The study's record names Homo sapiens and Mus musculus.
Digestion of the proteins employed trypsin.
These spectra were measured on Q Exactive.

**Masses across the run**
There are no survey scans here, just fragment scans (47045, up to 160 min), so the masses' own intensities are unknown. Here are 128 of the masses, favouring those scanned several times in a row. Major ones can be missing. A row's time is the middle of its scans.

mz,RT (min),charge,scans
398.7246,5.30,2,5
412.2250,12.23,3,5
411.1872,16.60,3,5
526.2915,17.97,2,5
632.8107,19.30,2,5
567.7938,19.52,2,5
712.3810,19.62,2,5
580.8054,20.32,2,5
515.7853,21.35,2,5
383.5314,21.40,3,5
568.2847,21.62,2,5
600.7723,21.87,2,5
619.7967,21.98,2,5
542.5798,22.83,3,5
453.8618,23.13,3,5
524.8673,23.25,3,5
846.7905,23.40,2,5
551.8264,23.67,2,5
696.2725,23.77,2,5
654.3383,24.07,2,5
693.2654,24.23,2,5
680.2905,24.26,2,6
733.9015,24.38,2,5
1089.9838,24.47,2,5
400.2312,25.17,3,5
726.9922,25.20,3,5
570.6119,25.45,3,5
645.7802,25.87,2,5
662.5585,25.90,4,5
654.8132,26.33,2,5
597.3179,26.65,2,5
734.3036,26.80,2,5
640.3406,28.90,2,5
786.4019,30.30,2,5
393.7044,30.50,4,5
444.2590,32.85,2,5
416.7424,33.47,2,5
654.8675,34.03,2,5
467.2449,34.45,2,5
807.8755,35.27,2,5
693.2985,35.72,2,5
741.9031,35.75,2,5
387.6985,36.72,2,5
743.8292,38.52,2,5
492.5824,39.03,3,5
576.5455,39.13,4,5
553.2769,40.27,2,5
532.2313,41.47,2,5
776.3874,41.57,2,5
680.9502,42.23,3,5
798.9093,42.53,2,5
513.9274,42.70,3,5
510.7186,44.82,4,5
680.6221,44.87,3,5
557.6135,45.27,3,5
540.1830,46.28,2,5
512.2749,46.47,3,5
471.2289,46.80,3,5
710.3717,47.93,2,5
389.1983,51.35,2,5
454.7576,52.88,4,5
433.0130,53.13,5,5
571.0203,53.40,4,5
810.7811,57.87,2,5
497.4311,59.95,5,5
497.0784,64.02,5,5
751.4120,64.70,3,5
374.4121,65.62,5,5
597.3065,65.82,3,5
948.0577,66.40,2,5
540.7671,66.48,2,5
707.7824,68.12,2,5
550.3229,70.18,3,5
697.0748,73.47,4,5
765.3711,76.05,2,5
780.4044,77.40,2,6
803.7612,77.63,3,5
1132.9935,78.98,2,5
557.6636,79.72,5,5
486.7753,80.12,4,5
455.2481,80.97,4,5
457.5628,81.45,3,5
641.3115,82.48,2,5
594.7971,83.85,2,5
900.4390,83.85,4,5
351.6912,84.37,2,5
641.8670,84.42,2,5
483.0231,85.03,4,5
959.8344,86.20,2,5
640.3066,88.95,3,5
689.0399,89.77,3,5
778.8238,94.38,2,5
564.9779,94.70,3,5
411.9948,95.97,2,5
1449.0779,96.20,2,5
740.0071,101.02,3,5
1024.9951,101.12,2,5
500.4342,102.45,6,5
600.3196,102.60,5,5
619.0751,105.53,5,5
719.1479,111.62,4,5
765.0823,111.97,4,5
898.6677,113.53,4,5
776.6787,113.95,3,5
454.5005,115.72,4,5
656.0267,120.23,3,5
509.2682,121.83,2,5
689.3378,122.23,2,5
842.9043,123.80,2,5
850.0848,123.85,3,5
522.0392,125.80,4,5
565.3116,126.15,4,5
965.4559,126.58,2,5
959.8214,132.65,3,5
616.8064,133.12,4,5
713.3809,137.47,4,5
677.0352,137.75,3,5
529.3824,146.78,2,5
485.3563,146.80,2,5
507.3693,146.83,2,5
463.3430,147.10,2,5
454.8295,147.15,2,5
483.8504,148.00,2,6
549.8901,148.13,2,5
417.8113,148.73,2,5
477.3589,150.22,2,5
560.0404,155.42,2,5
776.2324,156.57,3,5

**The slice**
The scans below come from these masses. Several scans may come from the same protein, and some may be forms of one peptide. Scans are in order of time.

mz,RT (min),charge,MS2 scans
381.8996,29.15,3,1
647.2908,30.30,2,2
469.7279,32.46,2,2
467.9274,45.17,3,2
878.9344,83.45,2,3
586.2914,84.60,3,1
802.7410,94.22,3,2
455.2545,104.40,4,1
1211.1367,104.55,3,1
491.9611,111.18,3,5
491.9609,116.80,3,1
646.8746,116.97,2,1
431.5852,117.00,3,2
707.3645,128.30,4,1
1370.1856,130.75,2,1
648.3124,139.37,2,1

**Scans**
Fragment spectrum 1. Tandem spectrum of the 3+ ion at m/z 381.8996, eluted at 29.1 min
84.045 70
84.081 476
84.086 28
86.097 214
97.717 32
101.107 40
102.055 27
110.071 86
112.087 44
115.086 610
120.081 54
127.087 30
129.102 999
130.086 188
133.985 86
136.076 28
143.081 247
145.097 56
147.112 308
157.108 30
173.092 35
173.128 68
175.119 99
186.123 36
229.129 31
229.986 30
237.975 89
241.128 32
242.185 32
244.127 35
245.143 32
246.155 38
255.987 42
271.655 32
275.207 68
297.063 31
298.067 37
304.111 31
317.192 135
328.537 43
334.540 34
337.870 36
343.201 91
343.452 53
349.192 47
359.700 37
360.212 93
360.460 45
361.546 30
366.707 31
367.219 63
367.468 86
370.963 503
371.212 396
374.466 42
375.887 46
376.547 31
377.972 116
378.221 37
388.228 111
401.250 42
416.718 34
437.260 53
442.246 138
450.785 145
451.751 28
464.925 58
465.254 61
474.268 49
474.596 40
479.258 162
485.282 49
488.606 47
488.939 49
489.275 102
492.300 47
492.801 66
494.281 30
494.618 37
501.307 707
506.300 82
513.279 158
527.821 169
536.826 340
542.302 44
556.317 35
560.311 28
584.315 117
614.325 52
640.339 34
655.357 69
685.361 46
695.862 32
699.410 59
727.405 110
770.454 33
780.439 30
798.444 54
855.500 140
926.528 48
Peaks accounted for:
- 129.102: y1-H2O
- 501.307: y8 2+
- 115.086: a2
- 84.081: immonium K-NH3
- 536.826: y9 2+
- 147.112: y1
- 143.081: b2
- 86.097: immonium L/I
- 130.086: y1-NH3
- 527.821: y9-H2O 2+
- 450.785: y7 2+
- 84.045: immonium E-H2O
- 275.207: y2
- 492.300: y8-H2O 2+
- 112.087: immonium R-NH3
- 401.250: y6 2+
- 101.107: immonium K
- 244.127: b3
- 334.540: y8 3+
- 102.055: immonium E
Ranking: {"AATVREQLKK": 0.99}
Source protein: Probable ATP-dependent RNA helicase DHX35 (DHX35, Q9H5Z1)
Apparently also in the isolation window: TRPSAAATAAAR, charge 3, m/z 381.88; its peaks: y1 175.119, y2 246.155, y3 317.192, y4 388.228, y5 489.275, b5 513.279, y6 560.311, b6 584.315

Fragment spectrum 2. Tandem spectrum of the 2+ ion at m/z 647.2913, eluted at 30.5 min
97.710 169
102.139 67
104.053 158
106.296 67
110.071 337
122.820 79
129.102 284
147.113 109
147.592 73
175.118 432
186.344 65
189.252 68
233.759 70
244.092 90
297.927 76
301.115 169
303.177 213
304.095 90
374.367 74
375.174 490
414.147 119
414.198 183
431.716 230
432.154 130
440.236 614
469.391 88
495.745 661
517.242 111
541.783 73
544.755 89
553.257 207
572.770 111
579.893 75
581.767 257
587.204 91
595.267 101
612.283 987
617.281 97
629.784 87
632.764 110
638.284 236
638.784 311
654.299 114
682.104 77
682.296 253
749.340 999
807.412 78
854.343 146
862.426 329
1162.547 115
Peaks accounted for:
- 749.340: y6
- 612.283: y5
- 495.745: y9 2+
- 440.236: y3
- 375.174: y6 2+
- 175.118: y1
- 110.071: immonium H
- 862.426: y7
- 638.784: precursor-H2O 2+ isotope
- 581.767: y11 2+
- 682.296: b7
- 638.284: precursor-H2O 2+
- 431.716: y7 2+
- 303.177: y2
- 553.257: y10 2+
- 301.115: internal GN(+0.98)GA
- 104.053: immonium M
- 854.343: b9
- 432.154: b5
- 414.147: b5-H2O
- 654.299: a7
- 304.095: b3
- 244.092: internal N(+0.98)GA
Ranking: {"MGN(+0.98)GALHGDHQR": 0.99}
Source protein: Complement C1q tumor necrosis factor-related protein 3 (C1QTNF3, Q9BXJ4)

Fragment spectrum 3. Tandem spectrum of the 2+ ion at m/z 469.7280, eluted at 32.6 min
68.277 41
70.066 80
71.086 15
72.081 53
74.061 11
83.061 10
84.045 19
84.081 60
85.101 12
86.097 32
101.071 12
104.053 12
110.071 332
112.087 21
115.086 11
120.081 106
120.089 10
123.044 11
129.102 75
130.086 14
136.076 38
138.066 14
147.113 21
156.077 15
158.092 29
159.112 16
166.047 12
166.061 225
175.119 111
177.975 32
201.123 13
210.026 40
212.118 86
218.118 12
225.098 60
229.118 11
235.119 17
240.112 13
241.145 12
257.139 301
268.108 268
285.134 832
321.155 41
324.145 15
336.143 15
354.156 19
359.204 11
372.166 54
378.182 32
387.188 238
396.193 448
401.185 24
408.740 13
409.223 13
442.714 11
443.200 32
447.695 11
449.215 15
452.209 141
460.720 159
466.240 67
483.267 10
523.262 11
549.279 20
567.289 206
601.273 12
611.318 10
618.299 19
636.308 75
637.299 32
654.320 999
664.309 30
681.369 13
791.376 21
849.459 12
Peaks accounted for:
- 654.320: y6
- 285.134: b2
- 396.193: y7 2+
- 110.071: immonium H
- 257.139: a2
- 387.188: y7-H2O 2+
- 567.289: y5
- 460.720: precursor-H2O 2+
- 175.119: y1
- 120.081: immonium F
- 636.308: y6-H2O
- 466.240: y4
- 225.098: internal HS
- 372.166: b3
- 321.155: y2-NH3
- 136.076: immonium Y
- 637.299: y6-NH3
- 158.092: y1-NH3
- 112.087: immonium R-NH3
- 791.376: y7
- 549.279: y5-H2O
- 354.156: b3-H2O
- 449.215: y4-NH3
- 409.223: y3
- 601.273: b6
- 74.061: immonium T
Ranking: {"FHSTGAYR": 0.99}
Source protein: Probable ATP-dependent RNA helicase DHX35 (DHX35, Q9H5Z1)

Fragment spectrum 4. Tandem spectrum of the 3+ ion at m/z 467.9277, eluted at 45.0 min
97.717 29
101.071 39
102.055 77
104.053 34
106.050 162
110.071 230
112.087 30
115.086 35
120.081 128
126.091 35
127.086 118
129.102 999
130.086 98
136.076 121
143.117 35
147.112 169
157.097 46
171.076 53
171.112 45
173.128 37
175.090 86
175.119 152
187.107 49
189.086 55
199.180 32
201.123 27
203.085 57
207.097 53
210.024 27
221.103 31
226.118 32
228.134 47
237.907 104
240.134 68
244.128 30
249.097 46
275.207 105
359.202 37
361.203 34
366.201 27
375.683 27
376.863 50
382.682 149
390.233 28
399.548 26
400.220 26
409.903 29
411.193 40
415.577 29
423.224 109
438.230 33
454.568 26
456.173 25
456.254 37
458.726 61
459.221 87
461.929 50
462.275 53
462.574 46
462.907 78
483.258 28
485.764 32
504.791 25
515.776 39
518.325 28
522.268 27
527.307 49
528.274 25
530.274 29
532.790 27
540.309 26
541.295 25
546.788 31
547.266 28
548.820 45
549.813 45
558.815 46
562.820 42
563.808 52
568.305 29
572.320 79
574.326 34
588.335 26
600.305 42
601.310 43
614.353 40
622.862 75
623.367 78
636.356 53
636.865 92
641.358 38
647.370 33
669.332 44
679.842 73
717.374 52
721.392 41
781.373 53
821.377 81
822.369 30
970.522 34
Peaks accounted for:
- 106.050: y1
- 102.055: immonium E
- 240.134: b2-H2O
- 189.086: y2-H2O
- 207.097: y2
- 563.808: y13-H2O 2+
- 461.929: precursor-H2O 3+
- 527.307: b11 2+
- 562.820: b12 2+
- 101.071: immonium Q
- 400.220: b4
- 528.274: b5
Ranking: {"KEAAQKVGAVAAATS": 0.90}
Source protein: Polyadenylate-binding protein 4 (PABPC4, Q13310)

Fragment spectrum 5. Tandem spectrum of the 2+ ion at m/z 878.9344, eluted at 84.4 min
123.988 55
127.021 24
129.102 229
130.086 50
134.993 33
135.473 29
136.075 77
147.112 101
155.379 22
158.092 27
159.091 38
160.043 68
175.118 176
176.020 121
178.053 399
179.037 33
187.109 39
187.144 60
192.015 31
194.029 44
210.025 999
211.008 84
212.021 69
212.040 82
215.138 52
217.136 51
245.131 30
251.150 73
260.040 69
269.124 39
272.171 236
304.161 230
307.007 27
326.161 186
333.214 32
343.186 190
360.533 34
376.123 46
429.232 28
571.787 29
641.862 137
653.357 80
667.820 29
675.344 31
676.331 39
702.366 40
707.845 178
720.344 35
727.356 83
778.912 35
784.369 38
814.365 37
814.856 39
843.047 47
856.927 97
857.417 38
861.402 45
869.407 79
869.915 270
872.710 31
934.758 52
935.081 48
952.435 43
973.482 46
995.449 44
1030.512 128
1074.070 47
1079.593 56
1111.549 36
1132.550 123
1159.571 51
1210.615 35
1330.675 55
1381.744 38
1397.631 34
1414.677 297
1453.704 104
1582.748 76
Peaks accounted for:
- 1414.677: y14
- 304.161: y2
- 343.186: b2
- 326.161: b2-NH3
- 707.845: y14 2+
- 175.118: y1
- 1030.512: y10
- 1453.704: b14
- 727.356: b6
- 1582.748: b15
- 973.482: y9
- 159.091: immonium W
- 784.369: b7
- 720.344: y6
- 158.092: y1-NH3
Ranking: {"WRPGTEGPGVSISEER": 0.90}
Source protein: Probable ATP-dependent RNA helicase DHX35 (DHX35, Q9H5Z1)

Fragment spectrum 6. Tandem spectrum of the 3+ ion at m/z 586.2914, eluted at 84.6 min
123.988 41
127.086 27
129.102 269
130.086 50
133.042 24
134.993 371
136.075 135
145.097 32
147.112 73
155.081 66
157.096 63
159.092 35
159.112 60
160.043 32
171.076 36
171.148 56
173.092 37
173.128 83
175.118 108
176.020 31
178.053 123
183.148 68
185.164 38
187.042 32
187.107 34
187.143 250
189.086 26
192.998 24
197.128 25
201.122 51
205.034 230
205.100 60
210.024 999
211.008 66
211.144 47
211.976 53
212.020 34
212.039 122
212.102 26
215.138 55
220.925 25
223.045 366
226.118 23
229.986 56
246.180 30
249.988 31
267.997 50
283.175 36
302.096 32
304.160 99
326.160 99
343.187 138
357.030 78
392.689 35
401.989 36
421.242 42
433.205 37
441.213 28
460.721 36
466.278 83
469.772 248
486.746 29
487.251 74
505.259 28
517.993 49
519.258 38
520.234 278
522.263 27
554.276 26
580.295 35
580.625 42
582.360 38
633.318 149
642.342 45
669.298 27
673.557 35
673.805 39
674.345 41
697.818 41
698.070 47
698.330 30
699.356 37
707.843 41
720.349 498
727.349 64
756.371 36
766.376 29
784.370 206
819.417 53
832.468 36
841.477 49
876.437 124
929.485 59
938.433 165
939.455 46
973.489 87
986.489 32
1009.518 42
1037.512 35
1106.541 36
Same neutral mass as scan 5, at another charge and at about the same time. Shared peaks include that scan's b2, b6, b7, y1, y2, y6, y9 and y14 2+.
Peaks accounted for:
- 720.349: y6
- 520.234: y4
- 784.370: b7
- 633.318: y5
- 343.187: b2
- 876.437: y8
- 175.118: y1
- 304.160: y2
- 326.160: b2-NH3
- 973.489: y9
- 487.251: y9 2+
- 727.349: b6
- 819.417: y7
- 1009.518: a10
- 707.843: y14 2+
- 519.258: b10 2+
- 699.356: a6
- 433.205: y3
- 756.371: a7
- 1106.541: b11-H2O
- 460.721: b9-H2O 2+
- 1037.512: b10
- 159.092: immonium W
- 392.689: b7 2+
- 441.213: b8 2+
- 212.102: internal GPG
Ranking: {"WRPGTEGPGVSISEER": 0.99}
Source protein: Probable ATP-dependent RNA helicase DHX35 (DHX35, Q9H5Z1)

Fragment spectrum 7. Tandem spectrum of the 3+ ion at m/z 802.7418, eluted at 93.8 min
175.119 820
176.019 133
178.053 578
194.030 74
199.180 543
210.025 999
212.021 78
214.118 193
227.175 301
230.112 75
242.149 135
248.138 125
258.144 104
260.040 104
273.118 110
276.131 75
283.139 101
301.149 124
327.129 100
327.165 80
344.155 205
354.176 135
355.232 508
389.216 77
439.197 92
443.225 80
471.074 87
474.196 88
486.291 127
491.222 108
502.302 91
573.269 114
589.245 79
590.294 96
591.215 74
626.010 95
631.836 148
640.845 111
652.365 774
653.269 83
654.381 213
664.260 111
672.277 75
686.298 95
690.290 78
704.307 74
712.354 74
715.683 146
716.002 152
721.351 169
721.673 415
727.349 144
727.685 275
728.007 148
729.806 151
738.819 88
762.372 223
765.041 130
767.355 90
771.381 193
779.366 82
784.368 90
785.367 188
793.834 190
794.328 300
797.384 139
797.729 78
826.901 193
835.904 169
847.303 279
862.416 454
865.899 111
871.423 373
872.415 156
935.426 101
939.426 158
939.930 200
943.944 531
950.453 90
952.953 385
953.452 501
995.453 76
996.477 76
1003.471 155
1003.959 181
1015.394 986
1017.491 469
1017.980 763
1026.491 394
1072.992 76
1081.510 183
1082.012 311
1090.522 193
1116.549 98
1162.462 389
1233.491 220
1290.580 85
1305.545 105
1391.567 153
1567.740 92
Peaks accounted for:
- 175.119: y1
- 1017.980: y18-NH3 2+
- 199.180: a2
- 943.944: y17-H2O 2+
- 355.232: b3
- 953.452: y17 2+ isotope
- 1017.491: y18-H2O 2+
- 862.416: y16-H2O 2+
- 1026.491: y18 2+
- 952.953: y17 2+
- 871.423: y16 2+
- 1082.012: y19-NH3 2+
- 227.175: b2
- 727.685: y19 3+ isotope
- 762.372: y14-H2O 2+
- 1090.522: y19 2+
- 771.381: y14 2+
- 826.901: y15-H2O 2+
- 1081.510: y19-H2O 2+
- 835.904: y15 2+
- 631.836: y12-H2O 2+
- 727.349: y19 3+
- 765.041: y20 3+
- 640.845: y12 2+
- 273.118: y2-NH3
- 1116.549: b20 2+
- 439.197: internal QFY
- 502.302: b4
- 389.216: internal LQF
Ranking: {"LLQFYAETC(+57.02)PAPERGGAVRDR": 0.90}
Source protein: Unconventional myosin-Ic (MYO1C, O00159)

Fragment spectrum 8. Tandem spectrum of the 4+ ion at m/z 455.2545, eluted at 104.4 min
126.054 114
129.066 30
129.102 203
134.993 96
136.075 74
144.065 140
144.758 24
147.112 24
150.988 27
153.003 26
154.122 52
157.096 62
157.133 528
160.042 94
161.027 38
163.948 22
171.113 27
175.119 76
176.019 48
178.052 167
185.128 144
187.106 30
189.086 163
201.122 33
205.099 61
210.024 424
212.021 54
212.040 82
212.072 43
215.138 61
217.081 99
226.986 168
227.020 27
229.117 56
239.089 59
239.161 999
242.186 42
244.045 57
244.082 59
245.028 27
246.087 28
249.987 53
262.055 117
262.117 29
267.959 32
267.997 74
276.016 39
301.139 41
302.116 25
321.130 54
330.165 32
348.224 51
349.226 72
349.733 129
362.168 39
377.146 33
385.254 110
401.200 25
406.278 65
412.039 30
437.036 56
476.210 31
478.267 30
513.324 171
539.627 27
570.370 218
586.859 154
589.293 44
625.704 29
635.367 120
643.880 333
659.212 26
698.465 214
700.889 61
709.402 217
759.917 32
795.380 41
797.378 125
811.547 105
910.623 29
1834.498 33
Peaks accounted for:
- 157.133: a2
- 643.880: y11 2+
- 570.370: y5
- 709.402: y12 2+
- 698.465: y6
- 513.324: y9 2+
- 586.859: y10 2+
- 185.128: b2
- 349.733: y6 2+
- 635.367: y11-NH3 2+
- 385.254: y3
- 811.547: y7
- 175.119: y1
- 406.278: y7 2+
- 700.889: y12-NH3 2+
- 362.168: internal FDV
- 377.146: internal NFD
- 759.917: y13 2+
- 330.165: internal LDT
- 476.210: internal NFDV
- 910.623: y8
- 401.200: b4
Ranking: {"ALDTMNFDVIKGKPIR": 0.99}
Source protein: Polyadenylate-binding protein 4 (PABPC4, Q13310)

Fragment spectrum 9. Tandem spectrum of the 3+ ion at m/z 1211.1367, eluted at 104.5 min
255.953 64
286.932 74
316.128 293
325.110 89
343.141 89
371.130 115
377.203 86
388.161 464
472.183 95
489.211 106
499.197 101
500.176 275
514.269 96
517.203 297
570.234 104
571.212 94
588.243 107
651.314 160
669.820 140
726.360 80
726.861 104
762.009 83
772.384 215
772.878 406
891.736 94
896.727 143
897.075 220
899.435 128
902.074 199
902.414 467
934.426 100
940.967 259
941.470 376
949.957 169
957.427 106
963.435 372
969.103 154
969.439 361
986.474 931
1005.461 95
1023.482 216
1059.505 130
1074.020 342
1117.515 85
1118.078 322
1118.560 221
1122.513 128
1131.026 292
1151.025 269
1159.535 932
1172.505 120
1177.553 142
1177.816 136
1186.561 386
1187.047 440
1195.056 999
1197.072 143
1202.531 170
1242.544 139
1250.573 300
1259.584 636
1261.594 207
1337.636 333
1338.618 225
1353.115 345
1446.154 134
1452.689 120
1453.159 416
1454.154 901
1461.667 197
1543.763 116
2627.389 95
Peaks accounted for: no ion series assigned
Ranking: no reliable match

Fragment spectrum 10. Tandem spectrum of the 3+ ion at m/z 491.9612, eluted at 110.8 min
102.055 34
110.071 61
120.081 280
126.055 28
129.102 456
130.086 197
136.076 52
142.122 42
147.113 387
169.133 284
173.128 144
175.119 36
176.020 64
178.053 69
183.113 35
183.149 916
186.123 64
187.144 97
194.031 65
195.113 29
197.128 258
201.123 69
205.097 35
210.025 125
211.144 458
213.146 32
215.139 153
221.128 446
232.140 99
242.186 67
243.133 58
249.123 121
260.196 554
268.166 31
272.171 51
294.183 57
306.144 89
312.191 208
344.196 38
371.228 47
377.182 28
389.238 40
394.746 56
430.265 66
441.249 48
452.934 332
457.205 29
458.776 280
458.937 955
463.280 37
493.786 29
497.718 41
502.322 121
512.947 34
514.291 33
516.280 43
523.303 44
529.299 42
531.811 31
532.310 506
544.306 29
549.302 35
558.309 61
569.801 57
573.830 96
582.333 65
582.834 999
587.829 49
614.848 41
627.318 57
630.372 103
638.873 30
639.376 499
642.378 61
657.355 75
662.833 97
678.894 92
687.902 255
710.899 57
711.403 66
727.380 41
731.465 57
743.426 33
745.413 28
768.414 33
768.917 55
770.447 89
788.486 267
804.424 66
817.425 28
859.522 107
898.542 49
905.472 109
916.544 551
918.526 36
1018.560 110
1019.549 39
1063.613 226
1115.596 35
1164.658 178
Peaks accounted for:
- 260.196: y2
- 129.102: y1-H2O
- 147.113: y1
- 197.128: b2-H2O
- 130.086: y1-NH3
- 215.139: b2
- 630.372: y11 2+
- 187.144: a2
- 573.830: y10 2+
- 242.186: y2-H2O
- 804.424: b7
- 523.303: y9 2+
Ranking: {"TLLTKC(+57.02)SLLPSLK": 0.75}
Source protein: Protein ZNF365 (Znf365, Q8BG89, Mus musculus), if the peptide is right

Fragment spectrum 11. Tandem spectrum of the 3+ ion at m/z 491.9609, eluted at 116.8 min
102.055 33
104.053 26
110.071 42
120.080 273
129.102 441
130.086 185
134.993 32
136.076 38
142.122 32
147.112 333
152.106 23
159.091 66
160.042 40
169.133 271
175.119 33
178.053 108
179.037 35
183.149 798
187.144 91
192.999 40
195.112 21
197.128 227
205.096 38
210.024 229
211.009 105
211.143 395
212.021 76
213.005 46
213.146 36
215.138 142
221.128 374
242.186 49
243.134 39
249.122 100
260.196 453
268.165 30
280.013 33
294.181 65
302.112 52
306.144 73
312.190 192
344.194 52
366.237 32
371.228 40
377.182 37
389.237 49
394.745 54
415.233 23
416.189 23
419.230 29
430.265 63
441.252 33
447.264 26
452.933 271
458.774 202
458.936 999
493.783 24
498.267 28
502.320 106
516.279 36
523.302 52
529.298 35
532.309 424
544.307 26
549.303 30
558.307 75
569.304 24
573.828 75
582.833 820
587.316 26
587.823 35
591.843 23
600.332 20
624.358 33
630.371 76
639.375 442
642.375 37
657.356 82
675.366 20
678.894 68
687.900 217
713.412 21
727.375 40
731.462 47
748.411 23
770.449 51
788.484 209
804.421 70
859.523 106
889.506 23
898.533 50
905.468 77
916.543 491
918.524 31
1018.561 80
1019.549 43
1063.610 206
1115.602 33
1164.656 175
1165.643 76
Peaks accounted for:
- 260.196: y2
- 129.102: y1-H2O
- 147.112: y1
- 197.128: b2-H2O
- 130.086: y1-NH3
- 215.138: b2
- 187.144: a2
- 630.371: y11 2+
- 573.828: y10 2+
- 804.421: b7
- 523.302: y9 2+
- 242.186: y2-H2O
Ranking: {"TLLTKC(+57.02)SLLPSLK": 0.65}
Source protein: Protein ZNF365 (Znf365, Q8BG89, Mus musculus), if the peptide is right

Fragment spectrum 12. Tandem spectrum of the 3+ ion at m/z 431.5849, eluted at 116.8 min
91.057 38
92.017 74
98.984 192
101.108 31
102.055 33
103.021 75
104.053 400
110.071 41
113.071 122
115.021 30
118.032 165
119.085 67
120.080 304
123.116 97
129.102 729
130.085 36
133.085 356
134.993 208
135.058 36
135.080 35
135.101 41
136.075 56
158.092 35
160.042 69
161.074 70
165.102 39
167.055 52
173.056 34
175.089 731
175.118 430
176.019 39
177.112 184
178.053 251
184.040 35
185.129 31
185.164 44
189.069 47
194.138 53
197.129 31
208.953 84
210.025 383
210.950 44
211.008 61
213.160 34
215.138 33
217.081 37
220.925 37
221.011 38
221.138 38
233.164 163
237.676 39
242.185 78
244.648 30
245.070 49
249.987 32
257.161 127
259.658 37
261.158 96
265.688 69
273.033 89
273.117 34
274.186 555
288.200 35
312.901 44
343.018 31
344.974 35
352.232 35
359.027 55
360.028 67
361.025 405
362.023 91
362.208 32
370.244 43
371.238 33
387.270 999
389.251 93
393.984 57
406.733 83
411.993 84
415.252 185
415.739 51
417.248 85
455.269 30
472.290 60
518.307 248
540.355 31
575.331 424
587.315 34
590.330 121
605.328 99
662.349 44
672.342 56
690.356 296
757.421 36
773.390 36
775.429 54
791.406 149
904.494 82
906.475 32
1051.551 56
Peaks accounted for:
- 387.270: y3
- 274.186: y2
- 175.118: y1
- 575.331: y5
- 104.053: immonium M
- 120.080: immonium F
- 690.356: y6
- 518.307: y4
- 791.406: y7
- 257.161: y2-NH3
- 590.330: y10 2+
- 389.251: b3
- 904.494: y8
- 242.185: b2
- 1051.551: y9
- 672.342: y6-H2O
- 775.429: b7
- 194.138: y3 2+
- 370.244: y3-NH3
- 259.658: y4 2+
- 773.390: y7-H2O
- 757.421: b7-H2O
- 158.092: y1-NH3
- 371.238: b3-H2O
- 906.475: b8
- 362.208: internal FLT
- 101.108: immonium K
Ranking: {"IKFLTDGMLVR": 0.99}
Source protein: Probable ATP-dependent RNA helicase DHX35 (DHX35, Q9H5Z1)

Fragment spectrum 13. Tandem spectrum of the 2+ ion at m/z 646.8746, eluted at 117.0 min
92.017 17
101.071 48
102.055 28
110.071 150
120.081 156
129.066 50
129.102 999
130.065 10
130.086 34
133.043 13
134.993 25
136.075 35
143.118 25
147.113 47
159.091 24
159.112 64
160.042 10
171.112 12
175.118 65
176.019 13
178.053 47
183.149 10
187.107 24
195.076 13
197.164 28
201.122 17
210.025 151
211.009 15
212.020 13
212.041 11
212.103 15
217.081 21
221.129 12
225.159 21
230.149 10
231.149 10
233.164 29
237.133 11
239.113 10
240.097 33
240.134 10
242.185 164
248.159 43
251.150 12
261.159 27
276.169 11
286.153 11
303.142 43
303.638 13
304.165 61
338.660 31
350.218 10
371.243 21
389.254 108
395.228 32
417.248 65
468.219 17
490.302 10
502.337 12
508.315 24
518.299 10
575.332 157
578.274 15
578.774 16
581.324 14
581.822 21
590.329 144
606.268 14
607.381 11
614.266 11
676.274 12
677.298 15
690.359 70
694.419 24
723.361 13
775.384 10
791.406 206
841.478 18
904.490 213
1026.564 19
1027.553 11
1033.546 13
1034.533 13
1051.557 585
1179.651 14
Same neutral mass as scan 12, in a different charge state and at about the same time. Recurring here: that scan's b3, y1, y5, y6, y7, y8, y9 and y10 2+.
Peaks accounted for:
- 1051.557: y9
- 904.490: y8
- 791.406: y7
- 242.185: b2
- 575.332: y5
- 120.081: immonium F
- 590.329: y10 2+
- 389.254: b3
- 690.359: y6
- 175.118: y1
- 233.164: internal FL-CO
- 261.159: internal FL
- 217.081: internal TD
- 225.159: b2-NH3
- 581.822: y10-NH3 2+
- 371.243: b3-H2O
- 581.324: y10-H2O 2+
- 1179.651: y10
- 1033.546: y9-H2O
- 1034.533: y9-NH3
- 502.337: b4
- 276.169: internal KF
- 490.302: internal KFLT
Ranking: {"IKFLTDGMLVR": 0.99}
Source protein: Probable ATP-dependent RNA helicase DHX35 (DHX35, Q9H5Z1)
Apparently also in the isolation window: QQTQHAVEGDC(+57.02)DIHVLKQDGQFSVLFTK, charge 5, m/z 646.52; its peaks: y1 147.113, y2 248.159, y3 395.228, y4 508.315, y5 607.381, y7 841.478, y9 1026.564

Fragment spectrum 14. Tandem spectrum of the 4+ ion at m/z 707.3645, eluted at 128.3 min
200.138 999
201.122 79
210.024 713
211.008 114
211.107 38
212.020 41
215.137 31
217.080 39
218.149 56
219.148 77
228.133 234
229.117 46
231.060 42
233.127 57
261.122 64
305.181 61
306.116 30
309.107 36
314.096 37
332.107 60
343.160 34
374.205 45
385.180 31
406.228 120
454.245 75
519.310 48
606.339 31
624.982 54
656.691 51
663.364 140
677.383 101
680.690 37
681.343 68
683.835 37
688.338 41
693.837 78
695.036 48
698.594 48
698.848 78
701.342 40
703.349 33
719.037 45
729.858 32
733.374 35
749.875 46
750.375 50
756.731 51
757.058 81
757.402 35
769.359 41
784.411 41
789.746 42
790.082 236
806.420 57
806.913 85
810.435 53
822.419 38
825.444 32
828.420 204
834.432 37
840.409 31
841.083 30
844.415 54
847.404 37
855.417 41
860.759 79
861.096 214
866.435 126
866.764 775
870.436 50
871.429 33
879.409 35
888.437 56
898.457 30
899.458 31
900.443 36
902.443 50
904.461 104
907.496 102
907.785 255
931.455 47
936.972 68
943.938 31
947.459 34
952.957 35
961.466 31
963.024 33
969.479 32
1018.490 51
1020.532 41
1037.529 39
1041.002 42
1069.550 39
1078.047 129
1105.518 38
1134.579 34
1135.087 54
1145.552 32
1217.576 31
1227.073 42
Peaks accounted for:
- 200.138: a2
- 228.133: b2
- 663.364: y7
- 1078.047: y19 2+
- 406.228: y4
- 201.122: y2-NH3
- 454.245: y9 2+
- 305.181: y3
- 332.107: internal DDT
- 218.149: y2
- 1135.087: y20 2+ isotope
- 810.435: y8
- 756.731: y20 3+
- 519.310: y5
- 719.037: y19 3+
- 1020.532: y18 2+
- 211.107: b2-NH3
- 314.096: internal DDT-H2O
- 680.690: y18 3+
- 1134.579: y20 2+
- 343.160: b3
- 963.024: y17 2+
- 1145.552: b20-H2O 2+
- 825.444: y15-H2O 2+
- 606.339: y6
Ranking: {"NLDDTIDDEKLRKEFSPFGSITSAK": 0.90}
Source protein: Polyadenylate-binding protein 4 (PABPC4, Q13310)

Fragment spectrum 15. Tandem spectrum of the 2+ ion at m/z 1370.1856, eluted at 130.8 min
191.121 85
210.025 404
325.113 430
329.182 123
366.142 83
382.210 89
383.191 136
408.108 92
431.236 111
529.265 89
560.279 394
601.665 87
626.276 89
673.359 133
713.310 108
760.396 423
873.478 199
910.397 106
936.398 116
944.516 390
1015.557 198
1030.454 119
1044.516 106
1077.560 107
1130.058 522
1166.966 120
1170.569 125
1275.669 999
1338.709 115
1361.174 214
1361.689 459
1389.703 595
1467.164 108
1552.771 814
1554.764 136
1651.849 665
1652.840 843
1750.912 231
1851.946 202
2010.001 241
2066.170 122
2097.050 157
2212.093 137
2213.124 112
Peaks accounted for:
- 1275.669: y11
- 1652.840: y14 isotope
- 1552.771: y13
- 1651.849: y14
- 1389.703: y12
- 1361.689: precursor-NH3 2+
- 760.396: y6
- 560.279: y4
- 944.516: y8
- 2010.001: y18
- 1750.912: y15
- 1361.174: precursor-H2O 2+
- 1851.946: y16
- 873.478: y7
- 1015.557: y9
- 2097.050: y19
- 383.191: b4-NH3
- 673.359: y5
- 1170.569: y21 2+
- 329.182: b3
- 431.236: y3
- 713.310: b7-NH3
- 382.210: b4-H2O
- 529.265: b5
- 626.276: b6-NH3
Ranking: {"QSLAENSGTTVVYNPYAALSIEQQR": 0.99}
Source protein: Probable ATP-dependent RNA helicase DHX35 (DHX35, Q9H5Z1)

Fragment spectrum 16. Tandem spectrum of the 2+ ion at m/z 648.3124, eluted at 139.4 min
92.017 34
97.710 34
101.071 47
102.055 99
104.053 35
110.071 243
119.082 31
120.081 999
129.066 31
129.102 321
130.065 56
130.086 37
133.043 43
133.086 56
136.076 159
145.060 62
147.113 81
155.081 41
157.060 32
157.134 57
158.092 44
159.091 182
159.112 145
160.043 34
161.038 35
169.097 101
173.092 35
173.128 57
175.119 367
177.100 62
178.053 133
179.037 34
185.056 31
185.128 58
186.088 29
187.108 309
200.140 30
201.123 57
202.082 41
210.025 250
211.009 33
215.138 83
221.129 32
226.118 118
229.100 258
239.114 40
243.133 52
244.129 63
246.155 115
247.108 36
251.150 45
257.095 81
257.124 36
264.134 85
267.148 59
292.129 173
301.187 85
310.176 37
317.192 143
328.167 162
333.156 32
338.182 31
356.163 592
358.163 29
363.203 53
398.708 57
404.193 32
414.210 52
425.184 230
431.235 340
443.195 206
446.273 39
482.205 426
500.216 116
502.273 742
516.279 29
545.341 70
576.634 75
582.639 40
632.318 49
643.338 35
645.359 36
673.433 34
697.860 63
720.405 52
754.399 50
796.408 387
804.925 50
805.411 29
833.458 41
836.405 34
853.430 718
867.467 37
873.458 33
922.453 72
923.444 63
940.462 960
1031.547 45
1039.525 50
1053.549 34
Peaks accounted for:
- 120.081: immonium F
- 940.462: y9
- 502.273: y5
- 853.430: y8
- 356.163: b3
- 482.205: b5-H2O
- 796.408: y7
- 175.119: y1
- 431.235: y4
- 187.108: internal VS
- 229.100: a2
- 425.184: b4-H2O
- 443.195: b4
- 292.129: internal SGF
- 328.167: a3
- 159.112: internal VS-CO
- 317.192: y3
- 226.118: internal VSG-H2O
- 500.216: b5
- 246.155: y2
- 169.097: internal VS-H2O
- 257.095: b2
- 922.453: y9-H2O
- 923.444: y9-NH3
- 244.129: internal VSG
- 145.060: internal SG
- 398.708: y7 2+
- 414.210: y4-NH3
- 1039.525: y10
- 632.318: y6-NH3
- 158.092: y1-NH3
- 257.124: internal ANA
- 836.405: y8-NH3
- 404.193: internal FANA
- 333.156: internal FAN
- 186.088: internal AN
Ranking: {"C(+39.99)IVSGFFANAAR": 0.75}
Source protein: Probable ATP-dependent RNA helicase DHX35 (DHX35, Q9H5Z1), if the peptide is right

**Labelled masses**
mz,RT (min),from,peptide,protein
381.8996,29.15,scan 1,AATVREQLKK,DHX35
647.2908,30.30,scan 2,MGN(+0.98)GALHGDHQR,C1QTNF3
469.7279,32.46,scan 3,FHSTGAYR,DHX35
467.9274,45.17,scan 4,KEAAQKVGAVAAATS,PABPC4
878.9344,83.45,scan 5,WRPGTEGPGVSISEER,DHX35
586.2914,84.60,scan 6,WRPGTEGPGVSISEER,DHX35
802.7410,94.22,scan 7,LLQFYAETC(+57.02)PAPERGGAVRDR,MYO1C
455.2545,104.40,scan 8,ALDTMNFDVIKGKPIR,PABPC4
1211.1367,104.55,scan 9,unknown,-
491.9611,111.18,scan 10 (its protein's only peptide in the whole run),TLLTKC(+57.02)SLLPSLK (uncertain),"Znf365, if the peptide is right (rests on one peptide)"
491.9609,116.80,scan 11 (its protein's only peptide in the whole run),TLLTKC(+57.02)SLLPSLK (uncertain),"Znf365, if the peptide is right (rests on one peptide)"
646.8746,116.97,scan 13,IKFLTDGMLVR,DHX35
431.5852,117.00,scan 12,IKFLTDGMLVR,DHX35
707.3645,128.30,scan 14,NLDDTIDDEKLRKEFSPFGSITSAK,PABPC4
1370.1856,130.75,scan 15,QSLAENSGTTVVYNPYAALSIEQQR,DHX35
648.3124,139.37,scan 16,C(+39.99)IVSGFFANAAR (uncertain),"DHX35, if the peptide is right"

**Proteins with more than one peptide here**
- Scans 1, 3, 5, 6, 12, 13 and 15: 5 peptides of Probable ATP-dependent RNA helicase DHX35 (DHX35, Q9H5Z1). These scans cover residues 11-51, 149-159, 578-587 and 621-628 of its 703 residues. Scan 16 may belong here too.
- Scans 4, 8 and 14: 3 peptides of Polyadenylate-binding protein 4 (PABPC4, Q13310). These scans cover residues 68-83, 300-324 and 630-644 of its 644 residues.